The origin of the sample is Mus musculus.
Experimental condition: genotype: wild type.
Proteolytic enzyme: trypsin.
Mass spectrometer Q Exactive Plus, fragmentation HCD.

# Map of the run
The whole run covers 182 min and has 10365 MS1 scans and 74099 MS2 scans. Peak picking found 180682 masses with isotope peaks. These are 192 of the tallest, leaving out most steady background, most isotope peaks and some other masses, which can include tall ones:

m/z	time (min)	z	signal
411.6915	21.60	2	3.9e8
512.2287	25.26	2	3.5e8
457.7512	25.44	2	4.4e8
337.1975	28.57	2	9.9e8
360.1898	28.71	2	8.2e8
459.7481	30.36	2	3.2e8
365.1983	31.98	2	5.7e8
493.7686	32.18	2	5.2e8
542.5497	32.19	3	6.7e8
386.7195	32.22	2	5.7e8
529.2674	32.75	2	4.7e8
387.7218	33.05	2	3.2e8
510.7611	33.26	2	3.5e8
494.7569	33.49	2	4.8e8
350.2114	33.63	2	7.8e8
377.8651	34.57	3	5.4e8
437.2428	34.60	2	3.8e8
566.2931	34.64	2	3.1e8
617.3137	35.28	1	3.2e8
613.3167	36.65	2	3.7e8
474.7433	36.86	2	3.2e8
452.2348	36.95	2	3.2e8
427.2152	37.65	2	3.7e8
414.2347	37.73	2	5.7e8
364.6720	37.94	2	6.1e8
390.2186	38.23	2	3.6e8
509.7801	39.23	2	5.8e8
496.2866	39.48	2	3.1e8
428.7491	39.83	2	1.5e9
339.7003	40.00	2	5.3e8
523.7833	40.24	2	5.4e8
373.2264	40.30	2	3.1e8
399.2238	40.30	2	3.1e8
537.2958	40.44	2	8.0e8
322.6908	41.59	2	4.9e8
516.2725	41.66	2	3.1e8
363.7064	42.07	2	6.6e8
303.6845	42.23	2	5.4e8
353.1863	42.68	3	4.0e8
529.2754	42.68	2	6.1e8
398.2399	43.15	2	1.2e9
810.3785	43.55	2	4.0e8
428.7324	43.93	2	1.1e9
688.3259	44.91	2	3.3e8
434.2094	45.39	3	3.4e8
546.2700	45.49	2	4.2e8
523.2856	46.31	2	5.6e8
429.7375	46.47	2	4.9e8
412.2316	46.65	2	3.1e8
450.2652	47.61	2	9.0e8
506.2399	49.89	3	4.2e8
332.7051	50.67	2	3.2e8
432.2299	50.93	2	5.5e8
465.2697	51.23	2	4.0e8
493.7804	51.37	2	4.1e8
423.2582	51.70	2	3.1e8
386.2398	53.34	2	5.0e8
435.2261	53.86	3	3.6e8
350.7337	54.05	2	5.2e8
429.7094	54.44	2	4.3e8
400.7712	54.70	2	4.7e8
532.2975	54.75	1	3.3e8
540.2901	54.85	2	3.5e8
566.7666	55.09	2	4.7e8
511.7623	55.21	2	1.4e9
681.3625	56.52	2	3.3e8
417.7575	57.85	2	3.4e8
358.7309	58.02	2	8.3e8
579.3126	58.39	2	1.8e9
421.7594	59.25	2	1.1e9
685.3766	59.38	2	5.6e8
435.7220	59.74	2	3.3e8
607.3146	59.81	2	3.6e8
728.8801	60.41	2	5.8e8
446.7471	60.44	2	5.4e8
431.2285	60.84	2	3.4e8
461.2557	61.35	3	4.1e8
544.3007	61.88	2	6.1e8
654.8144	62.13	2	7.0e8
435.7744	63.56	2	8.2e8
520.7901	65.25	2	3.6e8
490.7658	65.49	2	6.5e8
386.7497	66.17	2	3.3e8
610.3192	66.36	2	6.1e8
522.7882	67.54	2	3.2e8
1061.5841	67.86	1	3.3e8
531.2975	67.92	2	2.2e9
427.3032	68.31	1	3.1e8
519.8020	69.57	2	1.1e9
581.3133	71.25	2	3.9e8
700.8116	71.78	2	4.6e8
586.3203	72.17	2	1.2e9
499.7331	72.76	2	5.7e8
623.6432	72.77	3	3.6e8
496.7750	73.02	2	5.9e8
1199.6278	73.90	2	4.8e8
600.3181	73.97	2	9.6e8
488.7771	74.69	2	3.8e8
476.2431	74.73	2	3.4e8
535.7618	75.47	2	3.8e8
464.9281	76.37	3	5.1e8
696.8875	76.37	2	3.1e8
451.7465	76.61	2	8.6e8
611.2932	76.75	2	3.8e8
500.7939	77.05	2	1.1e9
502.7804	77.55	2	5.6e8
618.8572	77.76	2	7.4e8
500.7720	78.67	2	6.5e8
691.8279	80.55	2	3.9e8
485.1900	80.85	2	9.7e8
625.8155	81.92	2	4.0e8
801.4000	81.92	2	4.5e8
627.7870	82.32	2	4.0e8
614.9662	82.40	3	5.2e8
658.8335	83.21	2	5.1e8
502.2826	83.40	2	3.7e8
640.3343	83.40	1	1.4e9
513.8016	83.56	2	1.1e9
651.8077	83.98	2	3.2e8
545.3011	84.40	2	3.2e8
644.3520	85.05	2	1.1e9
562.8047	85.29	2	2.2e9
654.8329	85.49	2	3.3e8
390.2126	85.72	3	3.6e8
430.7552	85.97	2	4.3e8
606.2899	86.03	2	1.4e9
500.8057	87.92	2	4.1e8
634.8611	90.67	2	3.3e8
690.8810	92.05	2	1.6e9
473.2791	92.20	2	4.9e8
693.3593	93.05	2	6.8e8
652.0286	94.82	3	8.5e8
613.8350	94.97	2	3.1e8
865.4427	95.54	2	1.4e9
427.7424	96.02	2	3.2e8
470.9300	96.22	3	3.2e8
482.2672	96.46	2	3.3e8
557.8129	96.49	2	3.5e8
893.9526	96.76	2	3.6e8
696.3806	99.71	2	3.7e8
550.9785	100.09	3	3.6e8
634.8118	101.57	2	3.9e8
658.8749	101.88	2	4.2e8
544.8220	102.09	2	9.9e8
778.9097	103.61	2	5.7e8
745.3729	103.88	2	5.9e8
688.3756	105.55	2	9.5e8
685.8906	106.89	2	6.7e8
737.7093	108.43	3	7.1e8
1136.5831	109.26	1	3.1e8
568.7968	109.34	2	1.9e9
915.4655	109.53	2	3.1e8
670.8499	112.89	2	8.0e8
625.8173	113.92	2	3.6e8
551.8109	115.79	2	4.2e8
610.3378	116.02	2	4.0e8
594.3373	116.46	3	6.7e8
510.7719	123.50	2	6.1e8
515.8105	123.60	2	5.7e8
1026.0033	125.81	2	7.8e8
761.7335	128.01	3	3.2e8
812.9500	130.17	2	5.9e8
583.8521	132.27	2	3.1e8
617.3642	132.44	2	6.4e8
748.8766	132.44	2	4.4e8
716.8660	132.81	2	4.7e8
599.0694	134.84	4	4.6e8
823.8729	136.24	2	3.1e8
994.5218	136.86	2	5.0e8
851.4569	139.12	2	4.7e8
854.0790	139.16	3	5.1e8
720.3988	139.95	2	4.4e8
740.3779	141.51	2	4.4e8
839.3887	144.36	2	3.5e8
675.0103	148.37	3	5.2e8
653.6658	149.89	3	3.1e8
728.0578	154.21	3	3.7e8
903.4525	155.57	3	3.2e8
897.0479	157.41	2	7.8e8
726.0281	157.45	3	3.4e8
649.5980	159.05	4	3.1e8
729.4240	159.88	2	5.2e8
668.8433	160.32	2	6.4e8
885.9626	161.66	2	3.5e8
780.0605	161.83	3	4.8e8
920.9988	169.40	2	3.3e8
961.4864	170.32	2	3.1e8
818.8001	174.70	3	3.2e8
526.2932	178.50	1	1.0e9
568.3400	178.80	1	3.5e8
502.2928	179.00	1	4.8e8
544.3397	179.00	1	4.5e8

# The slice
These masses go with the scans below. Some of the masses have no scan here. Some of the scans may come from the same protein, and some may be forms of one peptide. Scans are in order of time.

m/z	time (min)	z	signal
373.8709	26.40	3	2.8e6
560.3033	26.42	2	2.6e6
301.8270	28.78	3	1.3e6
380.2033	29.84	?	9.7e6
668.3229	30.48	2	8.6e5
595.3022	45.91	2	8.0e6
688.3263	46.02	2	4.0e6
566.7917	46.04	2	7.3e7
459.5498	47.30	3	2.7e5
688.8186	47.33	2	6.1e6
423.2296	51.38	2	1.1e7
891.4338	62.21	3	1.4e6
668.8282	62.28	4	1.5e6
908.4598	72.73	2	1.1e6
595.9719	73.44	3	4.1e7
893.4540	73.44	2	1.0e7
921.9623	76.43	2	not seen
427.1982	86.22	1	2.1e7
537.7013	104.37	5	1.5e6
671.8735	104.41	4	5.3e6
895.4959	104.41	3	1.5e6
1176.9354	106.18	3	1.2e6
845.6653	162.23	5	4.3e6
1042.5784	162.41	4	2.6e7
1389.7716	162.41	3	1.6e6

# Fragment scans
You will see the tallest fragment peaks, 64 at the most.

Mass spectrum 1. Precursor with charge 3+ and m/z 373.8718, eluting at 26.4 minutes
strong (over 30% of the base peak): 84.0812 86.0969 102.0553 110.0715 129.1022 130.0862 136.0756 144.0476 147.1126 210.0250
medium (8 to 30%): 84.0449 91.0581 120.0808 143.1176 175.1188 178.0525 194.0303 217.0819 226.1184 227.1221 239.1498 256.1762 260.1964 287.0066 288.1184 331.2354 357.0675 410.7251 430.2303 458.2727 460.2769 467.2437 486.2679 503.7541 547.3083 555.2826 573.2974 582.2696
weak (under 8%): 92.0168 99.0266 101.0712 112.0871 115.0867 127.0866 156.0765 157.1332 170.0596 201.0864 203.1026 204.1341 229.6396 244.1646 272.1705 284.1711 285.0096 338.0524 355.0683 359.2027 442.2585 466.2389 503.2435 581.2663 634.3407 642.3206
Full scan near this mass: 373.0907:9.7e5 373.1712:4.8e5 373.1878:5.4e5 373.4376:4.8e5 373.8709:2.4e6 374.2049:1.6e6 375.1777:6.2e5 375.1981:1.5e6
Candidate sequences:
  VRTESSEALK: 0.99
From: Microtubule-associated protein 1A (Map1a, Q9QYR6)
Matched peaks: 147.1126 is y1; 260.1964 is y2; 331.2354 is y3; 460.2769 is y4; 547.3083 is y5; 634.3407 is y6; 256.1762 is b2; 486.2679 is b4; 573.2974 is b5; 129.1022 is y1-H2O; 130.0862 is y1-NH3; 239.1498 is b2-NH3; 120.0808 is b2-NH3^2; 555.2826 is b5-H2O; 642.3206 is b6-H2O; 458.2727 is a4; 288.1184 is int SEA; 84.0449 is E-H2O immonium; 84.0812 is K-NH3 immonium; 86.0969 is L/I immonium; 102.0553 is E immonium; 112.0871 is R-NH3 immonium

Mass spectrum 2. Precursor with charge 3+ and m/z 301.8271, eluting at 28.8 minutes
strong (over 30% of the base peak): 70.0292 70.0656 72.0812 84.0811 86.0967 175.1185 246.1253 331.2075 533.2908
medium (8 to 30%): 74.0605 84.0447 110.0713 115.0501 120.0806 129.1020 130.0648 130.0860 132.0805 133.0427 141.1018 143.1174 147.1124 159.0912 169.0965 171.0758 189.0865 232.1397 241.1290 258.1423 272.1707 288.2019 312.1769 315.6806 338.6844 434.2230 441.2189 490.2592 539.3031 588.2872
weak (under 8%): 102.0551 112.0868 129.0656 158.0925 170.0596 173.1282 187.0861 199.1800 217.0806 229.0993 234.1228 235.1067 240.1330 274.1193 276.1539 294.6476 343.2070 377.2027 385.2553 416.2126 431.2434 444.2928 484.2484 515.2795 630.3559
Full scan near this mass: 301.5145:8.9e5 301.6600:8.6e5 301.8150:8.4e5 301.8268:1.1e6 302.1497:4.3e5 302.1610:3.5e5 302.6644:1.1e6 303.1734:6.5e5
Candidate sequences: no peptide assigned

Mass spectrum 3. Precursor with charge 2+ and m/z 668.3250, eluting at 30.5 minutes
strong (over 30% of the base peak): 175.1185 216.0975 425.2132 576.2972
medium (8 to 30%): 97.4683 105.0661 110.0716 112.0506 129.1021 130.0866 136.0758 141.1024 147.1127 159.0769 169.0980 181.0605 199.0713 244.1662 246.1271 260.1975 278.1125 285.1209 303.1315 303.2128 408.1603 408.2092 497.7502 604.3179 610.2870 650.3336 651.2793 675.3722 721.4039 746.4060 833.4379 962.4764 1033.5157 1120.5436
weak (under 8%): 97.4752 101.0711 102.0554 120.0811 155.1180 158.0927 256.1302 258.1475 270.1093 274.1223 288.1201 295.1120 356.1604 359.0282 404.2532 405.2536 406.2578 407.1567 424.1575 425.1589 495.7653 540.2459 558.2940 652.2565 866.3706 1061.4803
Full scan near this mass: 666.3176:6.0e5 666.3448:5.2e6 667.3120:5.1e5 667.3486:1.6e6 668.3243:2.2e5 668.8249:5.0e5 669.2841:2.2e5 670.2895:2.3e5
Candidate sequences:
  SQSAESAVPASSSK: 0.99
From: Microtubule-associated protein 1A (Map1a, Q9QYR6)
Matched peaks: 147.1127 is y1; 408.2092 is y4; 576.2972 is y6; 675.3722 is y7; 746.4060 is y8; 833.4379 is y9; 962.4764 is y10; 1033.5157 is y11; 1120.5436 is y12; 216.0975 is b2; 303.1315 is b3; 129.1021 is y1-H2O; 130.0866 is y1-NH3; 558.2940 is y6-H2O; 199.0713 is b2-NH3; 285.1209 is b3-H2O; 356.1604 is b4-H2O; 256.1302 is int PAS; 270.1093 is int SAE-H2O; 288.1201 is int SAE; 101.0711 is Q immonium; 102.0554 is E immonium

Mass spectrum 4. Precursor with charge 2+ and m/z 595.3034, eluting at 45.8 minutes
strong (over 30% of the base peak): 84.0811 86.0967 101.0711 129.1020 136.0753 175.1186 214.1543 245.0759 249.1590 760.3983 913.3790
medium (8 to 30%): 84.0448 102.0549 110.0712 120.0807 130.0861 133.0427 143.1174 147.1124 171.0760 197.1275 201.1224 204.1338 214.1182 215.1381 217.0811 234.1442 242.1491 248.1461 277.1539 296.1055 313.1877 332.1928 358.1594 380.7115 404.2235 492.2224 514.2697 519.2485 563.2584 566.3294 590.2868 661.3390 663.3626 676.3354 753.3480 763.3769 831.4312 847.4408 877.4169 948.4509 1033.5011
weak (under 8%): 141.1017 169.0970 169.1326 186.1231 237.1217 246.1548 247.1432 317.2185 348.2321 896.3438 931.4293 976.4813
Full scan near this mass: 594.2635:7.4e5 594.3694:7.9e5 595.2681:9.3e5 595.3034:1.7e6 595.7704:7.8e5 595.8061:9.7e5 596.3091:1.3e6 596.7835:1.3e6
Candidate sequences: no confident match

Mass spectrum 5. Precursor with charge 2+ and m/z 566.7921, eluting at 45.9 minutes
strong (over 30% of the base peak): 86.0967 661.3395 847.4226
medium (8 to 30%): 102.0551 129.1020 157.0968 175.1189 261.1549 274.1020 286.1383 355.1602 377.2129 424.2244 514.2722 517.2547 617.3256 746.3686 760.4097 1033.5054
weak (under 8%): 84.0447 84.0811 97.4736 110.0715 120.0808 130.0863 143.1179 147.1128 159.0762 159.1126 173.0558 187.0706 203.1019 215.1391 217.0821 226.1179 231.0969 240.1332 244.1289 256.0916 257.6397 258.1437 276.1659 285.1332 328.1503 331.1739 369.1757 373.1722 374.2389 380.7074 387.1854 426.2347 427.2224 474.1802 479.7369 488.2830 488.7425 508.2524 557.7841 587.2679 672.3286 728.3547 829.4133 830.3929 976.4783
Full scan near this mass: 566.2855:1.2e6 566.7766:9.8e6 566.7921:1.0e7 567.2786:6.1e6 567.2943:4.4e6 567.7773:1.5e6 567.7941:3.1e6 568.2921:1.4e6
Candidate sequences:
  VGESVFHTTR: 0.99
From: NADH dehydrogenase [ubiquinone] 1 alpha subcomplex subunit 13 (Ndufa13, Q9ERS2)
Matched peaks: 175.1189 is y1; 276.1659 is y2; 377.2129 is y3; 514.2722 is y4; 661.3395 is y5; 331.1739 is y5^2; 760.4097 is y6; 380.7074 is y6^2; 424.2244 is y7^2; 976.4783 is y8; 488.7425 is y8^2; 1033.5054 is y9; 517.2547 is y9^2; 157.0968 is b2; 286.1383 is b3; 373.1722 is b4; 479.7369 is b9^2; 508.2524 is y9-H2O^2; 355.1602 is b4-H2O; 129.1020 is a2; 258.1437 is a3; 557.7841 is precursor-H2O^2; 159.0762 is int GE-CO; 187.0706 is int GE; 203.1019 is int TT; 217.0821 is int ES; 256.0916 is int GES-H2O; 274.1020 is int GES; 285.1332 is int FH; 84.0447 is E-H2O immonium; 102.0551 is E immonium; 110.0715 is H immonium; 120.0808 is F immonium

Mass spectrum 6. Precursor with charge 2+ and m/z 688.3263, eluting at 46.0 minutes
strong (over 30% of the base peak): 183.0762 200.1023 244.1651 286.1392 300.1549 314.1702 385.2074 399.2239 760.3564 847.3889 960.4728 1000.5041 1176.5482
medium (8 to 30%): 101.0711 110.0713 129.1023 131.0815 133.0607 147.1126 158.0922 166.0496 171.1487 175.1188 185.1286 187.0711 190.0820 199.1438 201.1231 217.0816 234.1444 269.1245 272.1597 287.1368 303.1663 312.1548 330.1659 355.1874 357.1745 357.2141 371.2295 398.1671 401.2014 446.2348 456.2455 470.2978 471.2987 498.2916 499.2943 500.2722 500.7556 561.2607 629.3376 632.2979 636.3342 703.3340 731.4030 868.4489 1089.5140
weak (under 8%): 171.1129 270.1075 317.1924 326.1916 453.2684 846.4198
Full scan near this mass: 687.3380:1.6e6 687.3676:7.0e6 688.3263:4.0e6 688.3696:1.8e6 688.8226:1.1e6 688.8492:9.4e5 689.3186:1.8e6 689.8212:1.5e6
Candidate sequences:
  AQSELSGAADEAAR: 0.99
From: ATP synthase F(1) complex subunit delta, mitochondrial (Atp5f1d, Q9D3D9)
Matched peaks: 175.1188 is y1; 317.1924 is y3; 446.2348 is y4; 561.2607 is y5; 632.2979 is y6; 703.3340 is y7; 760.3564 is y8; 847.3889 is y9; 960.4728 is y10; 1089.5140 is y11; 1176.5482 is y12; 200.1023 is b2; 287.1368 is b3; 158.0922 is y1-NH3; 183.0762 is b2-NH3; 269.1245 is b3-H2O; 270.1075 is b3-NH3; 398.1671 is b4-H2O; 312.1548 is int SEL-H2O; 330.1659 is int SEL; 101.0711 is Q immonium

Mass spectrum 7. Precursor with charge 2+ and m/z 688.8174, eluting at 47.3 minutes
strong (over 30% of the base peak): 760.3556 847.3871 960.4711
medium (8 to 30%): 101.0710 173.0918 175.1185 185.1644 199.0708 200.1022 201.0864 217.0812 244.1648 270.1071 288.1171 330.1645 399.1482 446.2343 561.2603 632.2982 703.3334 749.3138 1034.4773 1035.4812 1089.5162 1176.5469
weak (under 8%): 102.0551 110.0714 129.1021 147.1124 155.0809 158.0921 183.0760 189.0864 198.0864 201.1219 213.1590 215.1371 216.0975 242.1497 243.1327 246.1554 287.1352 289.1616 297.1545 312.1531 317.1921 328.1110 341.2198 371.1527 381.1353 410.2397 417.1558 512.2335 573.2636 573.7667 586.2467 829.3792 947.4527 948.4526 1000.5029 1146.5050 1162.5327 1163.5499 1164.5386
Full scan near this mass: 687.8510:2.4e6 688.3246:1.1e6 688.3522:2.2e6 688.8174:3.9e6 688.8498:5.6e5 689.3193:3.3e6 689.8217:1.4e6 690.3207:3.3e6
Compared with scan 6, the neutral mass is about 0.98 Da heavier. The peaks in common include scan 6's y5, y6, y7, y8, y9, y10, y11 and y12. Shifted by that mass: that scan's b2 to 201.0864, b3 to 288.1171.
Candidate sequences:
  AQ(deam)SELSGAADEAAR: 0.98
From: ATP synthase F(1) complex subunit delta, mitochondrial (Atp5f1d, Q9D3D9)
Matched peaks: 175.1185 is y1; 246.1554 is y2; 317.1921 is y3; 446.2343 is y4; 561.2603 is y5; 632.2982 is y6; 703.3334 is y7; 760.3556 is y8; 847.3871 is y9; 960.4711 is y10; 1089.5162 is y11; 1176.5469 is y12; 201.0864 is b2; 288.1171 is b3; 417.1558 is b4; 158.0921 is y1-NH3; 829.3792 is y9-H2O; 183.0760 is b2-H2O; 270.1071 is b3-H2O; 399.1482 is b4-H2O; 512.2335 is b5-H2O; 173.0918 is a2; 189.0864 is int Q(deam)S-CO; 198.0864 is int SGA-H2O; 199.0708 is int Q(deam)S-H2O; 200.1022 is int GAA; 201.1219 is int LS; 215.1371 is int EL-CO; 216.0975 is int SGA; 217.0812 is int Q(deam)S; 243.1327 is int EL; 287.1352 is int SGAA; 312.1531 is int SEL-H2O; 330.1645 is int SEL; 102.0551 is E immonium

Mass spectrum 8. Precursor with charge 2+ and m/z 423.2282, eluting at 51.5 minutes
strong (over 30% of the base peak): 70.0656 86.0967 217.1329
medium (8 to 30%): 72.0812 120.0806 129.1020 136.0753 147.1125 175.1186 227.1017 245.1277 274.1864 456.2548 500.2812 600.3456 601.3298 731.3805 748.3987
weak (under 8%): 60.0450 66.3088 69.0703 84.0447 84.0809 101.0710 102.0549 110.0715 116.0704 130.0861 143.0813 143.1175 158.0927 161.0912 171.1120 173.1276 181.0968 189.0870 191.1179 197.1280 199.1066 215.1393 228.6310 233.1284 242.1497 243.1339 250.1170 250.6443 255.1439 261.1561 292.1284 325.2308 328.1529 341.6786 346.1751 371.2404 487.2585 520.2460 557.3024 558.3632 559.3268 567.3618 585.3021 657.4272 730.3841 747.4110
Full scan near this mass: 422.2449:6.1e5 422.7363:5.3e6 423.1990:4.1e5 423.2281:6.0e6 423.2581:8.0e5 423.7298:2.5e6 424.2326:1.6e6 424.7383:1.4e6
Candidate sequences:
  PFTPEVR: 0.95
From: Microtubule-associated protein 1A (Map1a, Q9QYR6)
Matched peaks: 175.1186 is y1; 274.1864 is y2; 500.2812 is y4; 250.6443 is y4^2; 601.3298 is y5; 748.3987 is y6; 245.1277 is b2; 346.1751 is b3; 158.0927 is y1-NH3; 730.3841 is y6-H2O; 217.1329 is a2; 171.1120 is int TP-CO; 181.0968 is int TP-H2O; 199.1066 is int TP; 227.1017 is int PE; 70.0656 is P immonium; 72.0812 is V immonium; 84.0447 is E-H2O immonium; 102.0549 is E immonium; 120.0806 is F immonium

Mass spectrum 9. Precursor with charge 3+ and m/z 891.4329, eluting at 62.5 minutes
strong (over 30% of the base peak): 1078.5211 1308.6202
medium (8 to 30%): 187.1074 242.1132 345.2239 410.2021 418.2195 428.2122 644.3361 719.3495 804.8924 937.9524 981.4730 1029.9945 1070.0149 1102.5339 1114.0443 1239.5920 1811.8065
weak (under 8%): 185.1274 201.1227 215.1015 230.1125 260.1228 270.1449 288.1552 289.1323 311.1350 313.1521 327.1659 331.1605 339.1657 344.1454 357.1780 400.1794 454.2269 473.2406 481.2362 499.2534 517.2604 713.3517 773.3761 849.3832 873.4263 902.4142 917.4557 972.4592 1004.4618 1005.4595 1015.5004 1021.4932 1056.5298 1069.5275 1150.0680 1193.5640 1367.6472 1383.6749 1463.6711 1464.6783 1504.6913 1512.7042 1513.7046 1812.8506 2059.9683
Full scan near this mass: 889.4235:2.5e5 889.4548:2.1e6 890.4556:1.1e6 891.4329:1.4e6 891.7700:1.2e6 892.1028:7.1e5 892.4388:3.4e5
Candidate sequences:
  SVTSAAPPSPATTHQHSLEEPSN(deam)GIR: 0.98
From: A-kinase anchor protein 5 (Akap5, D3YVF0)
Matched peaks: 345.2239 is y3; 644.3361 is y6; 773.3761 is y7; 902.4142 is y8; 1015.5004 is y9; 1102.5339 is y10; 1239.5920 is y11; 1367.6472 is y12; 937.9524 is y17^2; 981.4730 is y18^2; 1029.9945 is y19^2; 1078.5211 is y20^2; 1114.0443 is y21^2; 187.1074 is b2; 288.1552 is b3; 517.2604 is b6; 972.4592 is y18-H2O^2; 1070.0149 is y20-NH3^2; 270.1449 is b3-H2O; 357.1780 is b4-H2O; 428.2122 is b5-H2O; 499.2534 is b6-H2O; 201.1227 is int VT; 230.1125 is int SAA; 242.1132 is int TSA-H2O; 260.1228 is int TSA; 327.1659 is int SAAP; 331.1605 is int TSAA; 454.2269 is int PSPAT

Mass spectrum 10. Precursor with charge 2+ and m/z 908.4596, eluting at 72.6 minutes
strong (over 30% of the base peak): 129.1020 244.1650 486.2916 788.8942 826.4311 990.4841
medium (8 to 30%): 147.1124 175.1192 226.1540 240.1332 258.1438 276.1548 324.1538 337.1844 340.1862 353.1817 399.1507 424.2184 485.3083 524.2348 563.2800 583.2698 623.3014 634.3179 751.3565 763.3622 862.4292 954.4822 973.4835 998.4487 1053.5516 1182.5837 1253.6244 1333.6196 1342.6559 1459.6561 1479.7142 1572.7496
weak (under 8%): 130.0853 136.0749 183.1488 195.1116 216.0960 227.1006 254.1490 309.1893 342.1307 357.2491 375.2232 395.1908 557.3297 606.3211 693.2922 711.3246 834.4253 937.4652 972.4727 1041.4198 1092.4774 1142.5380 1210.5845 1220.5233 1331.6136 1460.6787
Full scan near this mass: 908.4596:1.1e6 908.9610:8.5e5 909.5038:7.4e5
Candidate sequences:
  (pyro)-QKPPEAEVQPEDGALPK: 0.99
From: A-kinase anchor protein 5 (Akap5, D3YVF0)
Matched peaks: 147.1124 is y1; 244.1650 is y2; 357.2491 is y3; 485.3083 is y5; 826.4311 is y8; 954.4822 is y9; 1053.5516 is y10; 1182.5837 is y11; 1253.6244 is y12; 1479.7142 is y14; 788.8942 is y15^2; 240.1332 is b2; 337.1844 is b3; 563.2800 is b5; 634.3179 is b6; 763.3622 is b7; 862.4292 is b8; 990.4841 is b9; 1331.6136 is b12; 1459.6561 is b14; 1572.7496 is b15; 129.1020 is y1-H2O; 130.0853 is y1-NH3; 226.1540 is y2-H2O; 937.4652 is y9-NH3; 972.4727 is b9-H2O; 309.1893 is a3; 606.3211 is a6; 195.1116 is int PP; 227.1006 is int PE; 324.1538 is int PPE; 342.1307 is int PED; 395.1908 is int PPEA; 399.1507 is int PEDG; 524.2348 is int PPEAE; 583.2698 is int PEDGAL; 623.3014 is int PPEAEV

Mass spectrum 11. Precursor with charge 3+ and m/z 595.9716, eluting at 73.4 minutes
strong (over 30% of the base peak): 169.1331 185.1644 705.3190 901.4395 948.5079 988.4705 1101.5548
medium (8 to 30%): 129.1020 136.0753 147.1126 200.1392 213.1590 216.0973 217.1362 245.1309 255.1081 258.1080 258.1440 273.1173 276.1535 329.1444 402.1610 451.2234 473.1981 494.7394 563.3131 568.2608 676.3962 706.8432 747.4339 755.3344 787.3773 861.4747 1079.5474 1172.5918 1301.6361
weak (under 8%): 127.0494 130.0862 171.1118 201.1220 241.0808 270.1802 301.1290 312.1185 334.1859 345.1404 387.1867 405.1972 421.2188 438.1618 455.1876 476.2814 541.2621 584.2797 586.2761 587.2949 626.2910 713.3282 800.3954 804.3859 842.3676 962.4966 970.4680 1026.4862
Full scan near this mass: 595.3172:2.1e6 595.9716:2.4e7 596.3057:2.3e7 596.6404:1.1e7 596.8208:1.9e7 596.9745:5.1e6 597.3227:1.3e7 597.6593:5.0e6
Candidate sequences:
  VLGSQEALSPVHYEEK: 0.99
From: Amine oxidase [flavin-containing] A (Maoa, Q64133)
Matched peaks: 147.1126 is y1; 276.1535 is y2; 405.1972 is y3; 568.2608 is y4; 705.3190 is y5; 804.3859 is y6; 901.4395 is y7; 451.2234 is y7^2; 988.4705 is y8; 494.7394 is y8^2; 1101.5548 is y9; 1172.5918 is y10; 1301.6361 is y11; 787.3773 is y14^2; 213.1590 is b2; 270.1802 is b3; 129.1020 is y1-H2O; 130.0862 is y1-NH3; 258.1440 is y2-H2O; 387.1867 is y3-H2O; 970.4680 is y8-H2O; 706.8432 is y12-NH3^2; 185.1644 is a2; 171.1118 is int LG; 201.1220 is int LS; 216.0973 is int SQ; 255.1081 is int GSQ-H2O; 258.1080 is int QE; 273.1173 is int GSQ; 301.1290 is int HY; 329.1444 is int QEA; 334.1859 is int PVH; 345.1404 is int SQE; 402.1610 is int GSQE; 421.2188 is int SPVH; 626.2910 is int PVHYE; 755.3344 is int PVHYEE; 136.0753 is Y immonium

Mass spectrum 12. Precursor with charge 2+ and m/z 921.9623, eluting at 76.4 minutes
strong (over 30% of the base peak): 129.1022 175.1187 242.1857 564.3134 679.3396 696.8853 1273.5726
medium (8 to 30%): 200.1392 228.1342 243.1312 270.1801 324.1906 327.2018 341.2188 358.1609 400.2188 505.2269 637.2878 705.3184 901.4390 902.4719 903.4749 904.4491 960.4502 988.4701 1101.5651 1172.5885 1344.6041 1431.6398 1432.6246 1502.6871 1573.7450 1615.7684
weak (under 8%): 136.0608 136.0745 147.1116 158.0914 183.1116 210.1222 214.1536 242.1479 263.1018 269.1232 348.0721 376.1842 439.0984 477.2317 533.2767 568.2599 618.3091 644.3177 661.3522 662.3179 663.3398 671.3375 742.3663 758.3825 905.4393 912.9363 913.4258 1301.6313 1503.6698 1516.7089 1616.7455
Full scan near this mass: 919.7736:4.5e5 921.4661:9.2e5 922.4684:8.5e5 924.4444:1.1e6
Against scan 11, the neutral mass is about 57.02 Da heavier. The peaks in common include scan 11's y1, y4, y5, y7, y8, y10 and y11. Shifted by that mass: that scan's b2 to 270.1801, b3 to 327.2018.
Candidate sequences:
  (cam)-VLGSQEALSPVHYEEK: 0.65
From: Amine oxidase [flavin-containing] A (Maoa, Q64133), if the peptide is right
Matched peaks: 147.1116 is y1; 568.2599 is y4; 705.3184 is y5; 901.4390 is y7; 988.4701 is y8; 1172.5885 is y10; 1301.6313 is y11; 1573.7450 is y14; 270.1801 is b2; 327.2018 is b3; 671.3375 is b6; 742.3663 is b7; 129.1022 is a1; 242.1857 is a2; 136.0745 is Y immonium

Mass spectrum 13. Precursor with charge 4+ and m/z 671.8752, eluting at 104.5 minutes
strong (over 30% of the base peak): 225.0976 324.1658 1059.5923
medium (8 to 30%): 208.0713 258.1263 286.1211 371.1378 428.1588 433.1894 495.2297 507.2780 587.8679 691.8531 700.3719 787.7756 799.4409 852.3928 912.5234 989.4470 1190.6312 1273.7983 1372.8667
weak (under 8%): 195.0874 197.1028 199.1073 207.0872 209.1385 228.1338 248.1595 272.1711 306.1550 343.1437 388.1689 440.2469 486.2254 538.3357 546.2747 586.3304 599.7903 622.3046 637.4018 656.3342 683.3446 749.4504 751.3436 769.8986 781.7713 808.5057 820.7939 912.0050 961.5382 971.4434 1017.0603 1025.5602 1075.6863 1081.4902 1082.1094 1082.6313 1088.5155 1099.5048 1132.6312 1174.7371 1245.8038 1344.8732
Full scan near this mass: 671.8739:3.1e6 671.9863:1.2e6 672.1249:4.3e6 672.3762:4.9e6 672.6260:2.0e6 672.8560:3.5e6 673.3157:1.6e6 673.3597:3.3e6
Candidate sequences:
  SHVPTLQVLRPGLVVVHTEDGTTTK: 0.99
From: ATP synthase F(1) complex subunit delta, mitochondrial (Atp5f1d, Q9D3D9)
Matched peaks: 248.1595 is y2; 507.2780 is y5; 622.3046 is y6; 751.3436 is y7; 852.3928 is y8; 989.4470 is y9; 495.2297 is y9^2; 1088.5155 is y10; 700.3719 is y13^2; 912.0050 is y17^2; 961.5382 is y18^2; 1025.5602 is y19^2; 1082.1094 is y20^2; 1132.6312 is y21^2; 787.7756 is y22^3; 820.7939 is y23^3; 225.0976 is b2; 324.1658 is b3; 749.4504 is b14^2; 971.4434 is y9-H2O; 486.2254 is y9-H2O^2; 691.8531 is y13-NH3^2; 1017.0603 is y19-NH3^2; 207.0872 is b2-H2O; 306.1550 is b3-H2O; 197.1028 is a2; 199.1073 is int PT; 228.1338 is int QV; 440.2469 is int PTLQ

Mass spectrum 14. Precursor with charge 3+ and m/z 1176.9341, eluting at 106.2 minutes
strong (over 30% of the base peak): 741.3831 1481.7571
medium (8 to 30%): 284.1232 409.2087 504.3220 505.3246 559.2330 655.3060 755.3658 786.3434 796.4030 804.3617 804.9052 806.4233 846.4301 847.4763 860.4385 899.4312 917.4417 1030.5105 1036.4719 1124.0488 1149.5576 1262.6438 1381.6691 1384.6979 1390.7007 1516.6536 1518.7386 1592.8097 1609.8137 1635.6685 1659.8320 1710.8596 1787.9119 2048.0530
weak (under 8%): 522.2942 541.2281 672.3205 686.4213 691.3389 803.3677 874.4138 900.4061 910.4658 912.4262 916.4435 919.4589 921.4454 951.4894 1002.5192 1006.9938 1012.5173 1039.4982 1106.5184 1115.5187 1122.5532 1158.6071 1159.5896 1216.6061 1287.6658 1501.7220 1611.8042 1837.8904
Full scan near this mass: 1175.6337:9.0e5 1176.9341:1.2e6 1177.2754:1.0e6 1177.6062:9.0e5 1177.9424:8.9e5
Candidate sequences:
  PLPADASEQGRPSTAIQVTQPPASVLEQEQVER: 0.90
From: Microtubule-associated protein 1A (Map1a, Q9QYR6)
Matched peaks: 917.4417 is y7; 1030.5105 is y8; 1216.6061 is y10; 1287.6658 is y11; 1384.6979 is y12; 1481.7571 is y13; 741.3831 is y13^2; 1609.8137 is y14; 1710.8596 is y15; 1659.8320 is y31^2; 1122.5532 is b11; 796.4030 is b16^2; 860.4385 is b17^2; 2048.0530 is b20; 899.4312 is y7-H2O; 900.4061 is y7-NH3; 1012.5173 is y8-H2O; 1592.8097 is y14-NH3; 951.4894 is b19-H2O^2; 284.1232 is int PAD

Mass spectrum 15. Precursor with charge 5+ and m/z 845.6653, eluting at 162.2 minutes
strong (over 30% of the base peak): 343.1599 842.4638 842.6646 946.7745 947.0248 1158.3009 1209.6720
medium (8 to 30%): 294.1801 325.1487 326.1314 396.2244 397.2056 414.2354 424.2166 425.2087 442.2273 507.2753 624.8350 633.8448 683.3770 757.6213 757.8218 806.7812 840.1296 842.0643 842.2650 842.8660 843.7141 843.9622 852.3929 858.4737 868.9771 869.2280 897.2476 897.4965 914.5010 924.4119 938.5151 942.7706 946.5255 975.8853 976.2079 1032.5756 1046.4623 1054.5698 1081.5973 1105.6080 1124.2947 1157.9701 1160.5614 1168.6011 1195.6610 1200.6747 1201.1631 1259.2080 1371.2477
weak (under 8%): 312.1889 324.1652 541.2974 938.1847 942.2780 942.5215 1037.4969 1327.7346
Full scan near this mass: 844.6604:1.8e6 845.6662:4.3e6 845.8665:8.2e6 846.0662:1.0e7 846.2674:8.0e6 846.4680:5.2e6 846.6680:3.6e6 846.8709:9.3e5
Candidate sequences:
  QVDVPTLTGAFGILASHVPTLQVLRPGLVVVH(cam)TEDGTTTK: 0.35
From: ATP synthase F(1) complex subunit delta, mitochondrial (Atp5f1d, Q9D3D9), if the peptide is right
Matched peaks: 507.2753 is y5; 852.3929 is y8; 1046.4623 is y9; 1209.6720 is y22^2; 806.7812 is y22^3; 1259.2080 is y23^2; 1327.7346 is y24^2; 1371.2477 is y25^2; 914.5010 is y25^3; 938.1847 is y26^3; 975.8853 is y27^3; 1032.5756 is y29^3; 1081.5973 is y30^3; 1124.2947 is y32^3; 1157.9701 is y33^3; 1195.6610 is y34^3; 343.1599 is b3; 442.2273 is b4; 1200.6747 is y22-H2O^2; 1201.1631 is y22-NH3^2; 325.1487 is b3-H2O; 326.1314 is b3-NH3; 424.2166 is b4-H2O; 1168.6011 is b12-H2O; 414.2354 is a4; 842.0643 is precursor-H2O^5; 842.2650 is precursor-NH3^5; 294.1801 is int PTL-H2O; 312.1889 is int PTL; 324.1652 is int SHV; 541.2974 is int PTLTGA; 842.4638 is precursor-NH3^5 iso1; 842.6646 is precursor-NH3^5 iso2; 842.8660 is precursor-NH3^5 iso3; 938.5151 is y26^3 iso1; 1158.3009 is y33^3 iso1

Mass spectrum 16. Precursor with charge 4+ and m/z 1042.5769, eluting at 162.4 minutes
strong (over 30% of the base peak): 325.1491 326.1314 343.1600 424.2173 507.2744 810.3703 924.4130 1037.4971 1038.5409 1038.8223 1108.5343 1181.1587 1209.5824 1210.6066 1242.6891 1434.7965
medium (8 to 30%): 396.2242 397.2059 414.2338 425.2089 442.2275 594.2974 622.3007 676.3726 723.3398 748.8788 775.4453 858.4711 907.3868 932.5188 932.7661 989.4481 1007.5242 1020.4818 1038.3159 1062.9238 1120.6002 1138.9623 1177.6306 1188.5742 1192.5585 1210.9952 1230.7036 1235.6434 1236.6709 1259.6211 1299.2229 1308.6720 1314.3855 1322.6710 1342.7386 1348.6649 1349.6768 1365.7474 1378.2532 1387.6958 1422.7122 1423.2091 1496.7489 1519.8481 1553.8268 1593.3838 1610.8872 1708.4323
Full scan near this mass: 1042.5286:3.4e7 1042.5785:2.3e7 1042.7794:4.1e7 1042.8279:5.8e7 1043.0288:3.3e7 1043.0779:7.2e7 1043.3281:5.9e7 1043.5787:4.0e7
Compared with scan 13, this peptide measures about 1482.81 Da heavier. Shared peaks include scan 13's y5, y6 and y9.
Candidate sequences:
  QVDVPTLTGAFGILASHVPTLQVLRPGLVVVHTEDGTTTK: 0.90
From: ATP synthase F(1) complex subunit delta, mitochondrial (Atp5f1d, Q9D3D9)
Matched peaks: 507.2744 is y5; 622.3007 is y6; 989.4481 is y9; 594.2974 is y11^2; 1553.8268 is y15; 1181.1587 is y22^2; 1230.7036 is y23^2; 1299.2229 is y24^2; 1342.7386 is y25^2; 1378.2532 is y26^2; 1434.7965 is y27^2; 1519.8481 is y29^2; 1593.3838 is y30^2; 1138.9623 is y33^3; 1242.6891 is y36^3; 343.1600 is b3; 442.2275 is b4; 325.1491 is b3-H2O; 326.1314 is b3-NH3; 424.2173 is b4-H2O; 414.2338 is a4; 1038.3159 is precursor-NH3^4

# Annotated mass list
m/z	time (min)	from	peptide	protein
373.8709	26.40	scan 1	VRTESSEALK	Map1a
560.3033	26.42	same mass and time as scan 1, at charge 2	VRTESSEALK	Map1a
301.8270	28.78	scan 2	no label	-
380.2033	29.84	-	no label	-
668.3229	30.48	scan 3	SQSAESAVPASSSK	Map1a
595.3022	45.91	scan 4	no label	-
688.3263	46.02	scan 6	AQSELSGAADEAAR	Atp5f1d
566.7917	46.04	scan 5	VGESVFHTTR	Ndufa13
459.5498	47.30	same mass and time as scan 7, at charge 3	AQ(deam)SELSGAADEAAR	Atp5f1d
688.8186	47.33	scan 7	AQ(deam)SELSGAADEAAR	Atp5f1d
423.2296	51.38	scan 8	PFTPEVR	Map1a
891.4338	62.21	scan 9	SVTSAAPPSPATTHQHSLEEPSN(deam)GIR	Akap5
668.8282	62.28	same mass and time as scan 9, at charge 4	SVTSAAPPSPATTHQHSLEEPSN(deam)GIR	Akap5
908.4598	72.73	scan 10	(pyro)-QKPPEAEVQPEDGALPK	Akap5
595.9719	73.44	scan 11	VLGSQEALSPVHYEEK	Maoa
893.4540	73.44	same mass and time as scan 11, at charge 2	VLGSQEALSPVHYEEK	Maoa
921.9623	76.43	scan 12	(cam)-VLGSQEALSPVHYEEK (uncertain)	Maoa, if the peptide is right
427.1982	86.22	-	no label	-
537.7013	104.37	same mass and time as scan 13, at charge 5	SHVPTLQVLRPGLVVVHTEDGTTTK	Atp5f1d
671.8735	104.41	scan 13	SHVPTLQVLRPGLVVVHTEDGTTTK	Atp5f1d
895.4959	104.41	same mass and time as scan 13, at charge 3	SHVPTLQVLRPGLVVVHTEDGTTTK	Atp5f1d
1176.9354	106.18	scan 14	PLPADASEQGRPSTAIQVTQPPASVLEQEQVER	Map1a
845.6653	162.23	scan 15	QVDVPTLTGAFGILASHVPTLQVLRPGLVVVH(cam)TEDGTTTK (only a guess)	Atp5f1d, if the peptide is right
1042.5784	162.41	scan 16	QVDVPTLTGAFGILASHVPTLQVLRPGLVVVHTEDGTTTK	Atp5f1d
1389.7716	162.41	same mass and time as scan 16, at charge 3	QVDVPTLTGAFGILASHVPTLQVLRPGLVVVHTEDGTTTK	Atp5f1d

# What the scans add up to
- Scans 1, 3, 8 and 14: 4 peptides of Microtubule-associated protein 1A (Map1a, Q9QYR6). These scans cover residues 380-389, 466-472, 558-590 and 786-799 of its 2776 residues.
- Scans 6, 7, 13 and 16: 3 peptides of ATP synthase F(1) complex subunit delta, mitochondrial (Atp5f1d, Q9D3D9). These scans cover residues 57-96 and 137-150 of its 168 residues. Scan 15 may belong here too.
- Scans 9 and 10: 2 peptides of A-kinase anchor protein 5 (Akap5, D3YVF0). These scans cover residues 96-112 and 254-279 of its 745 residues.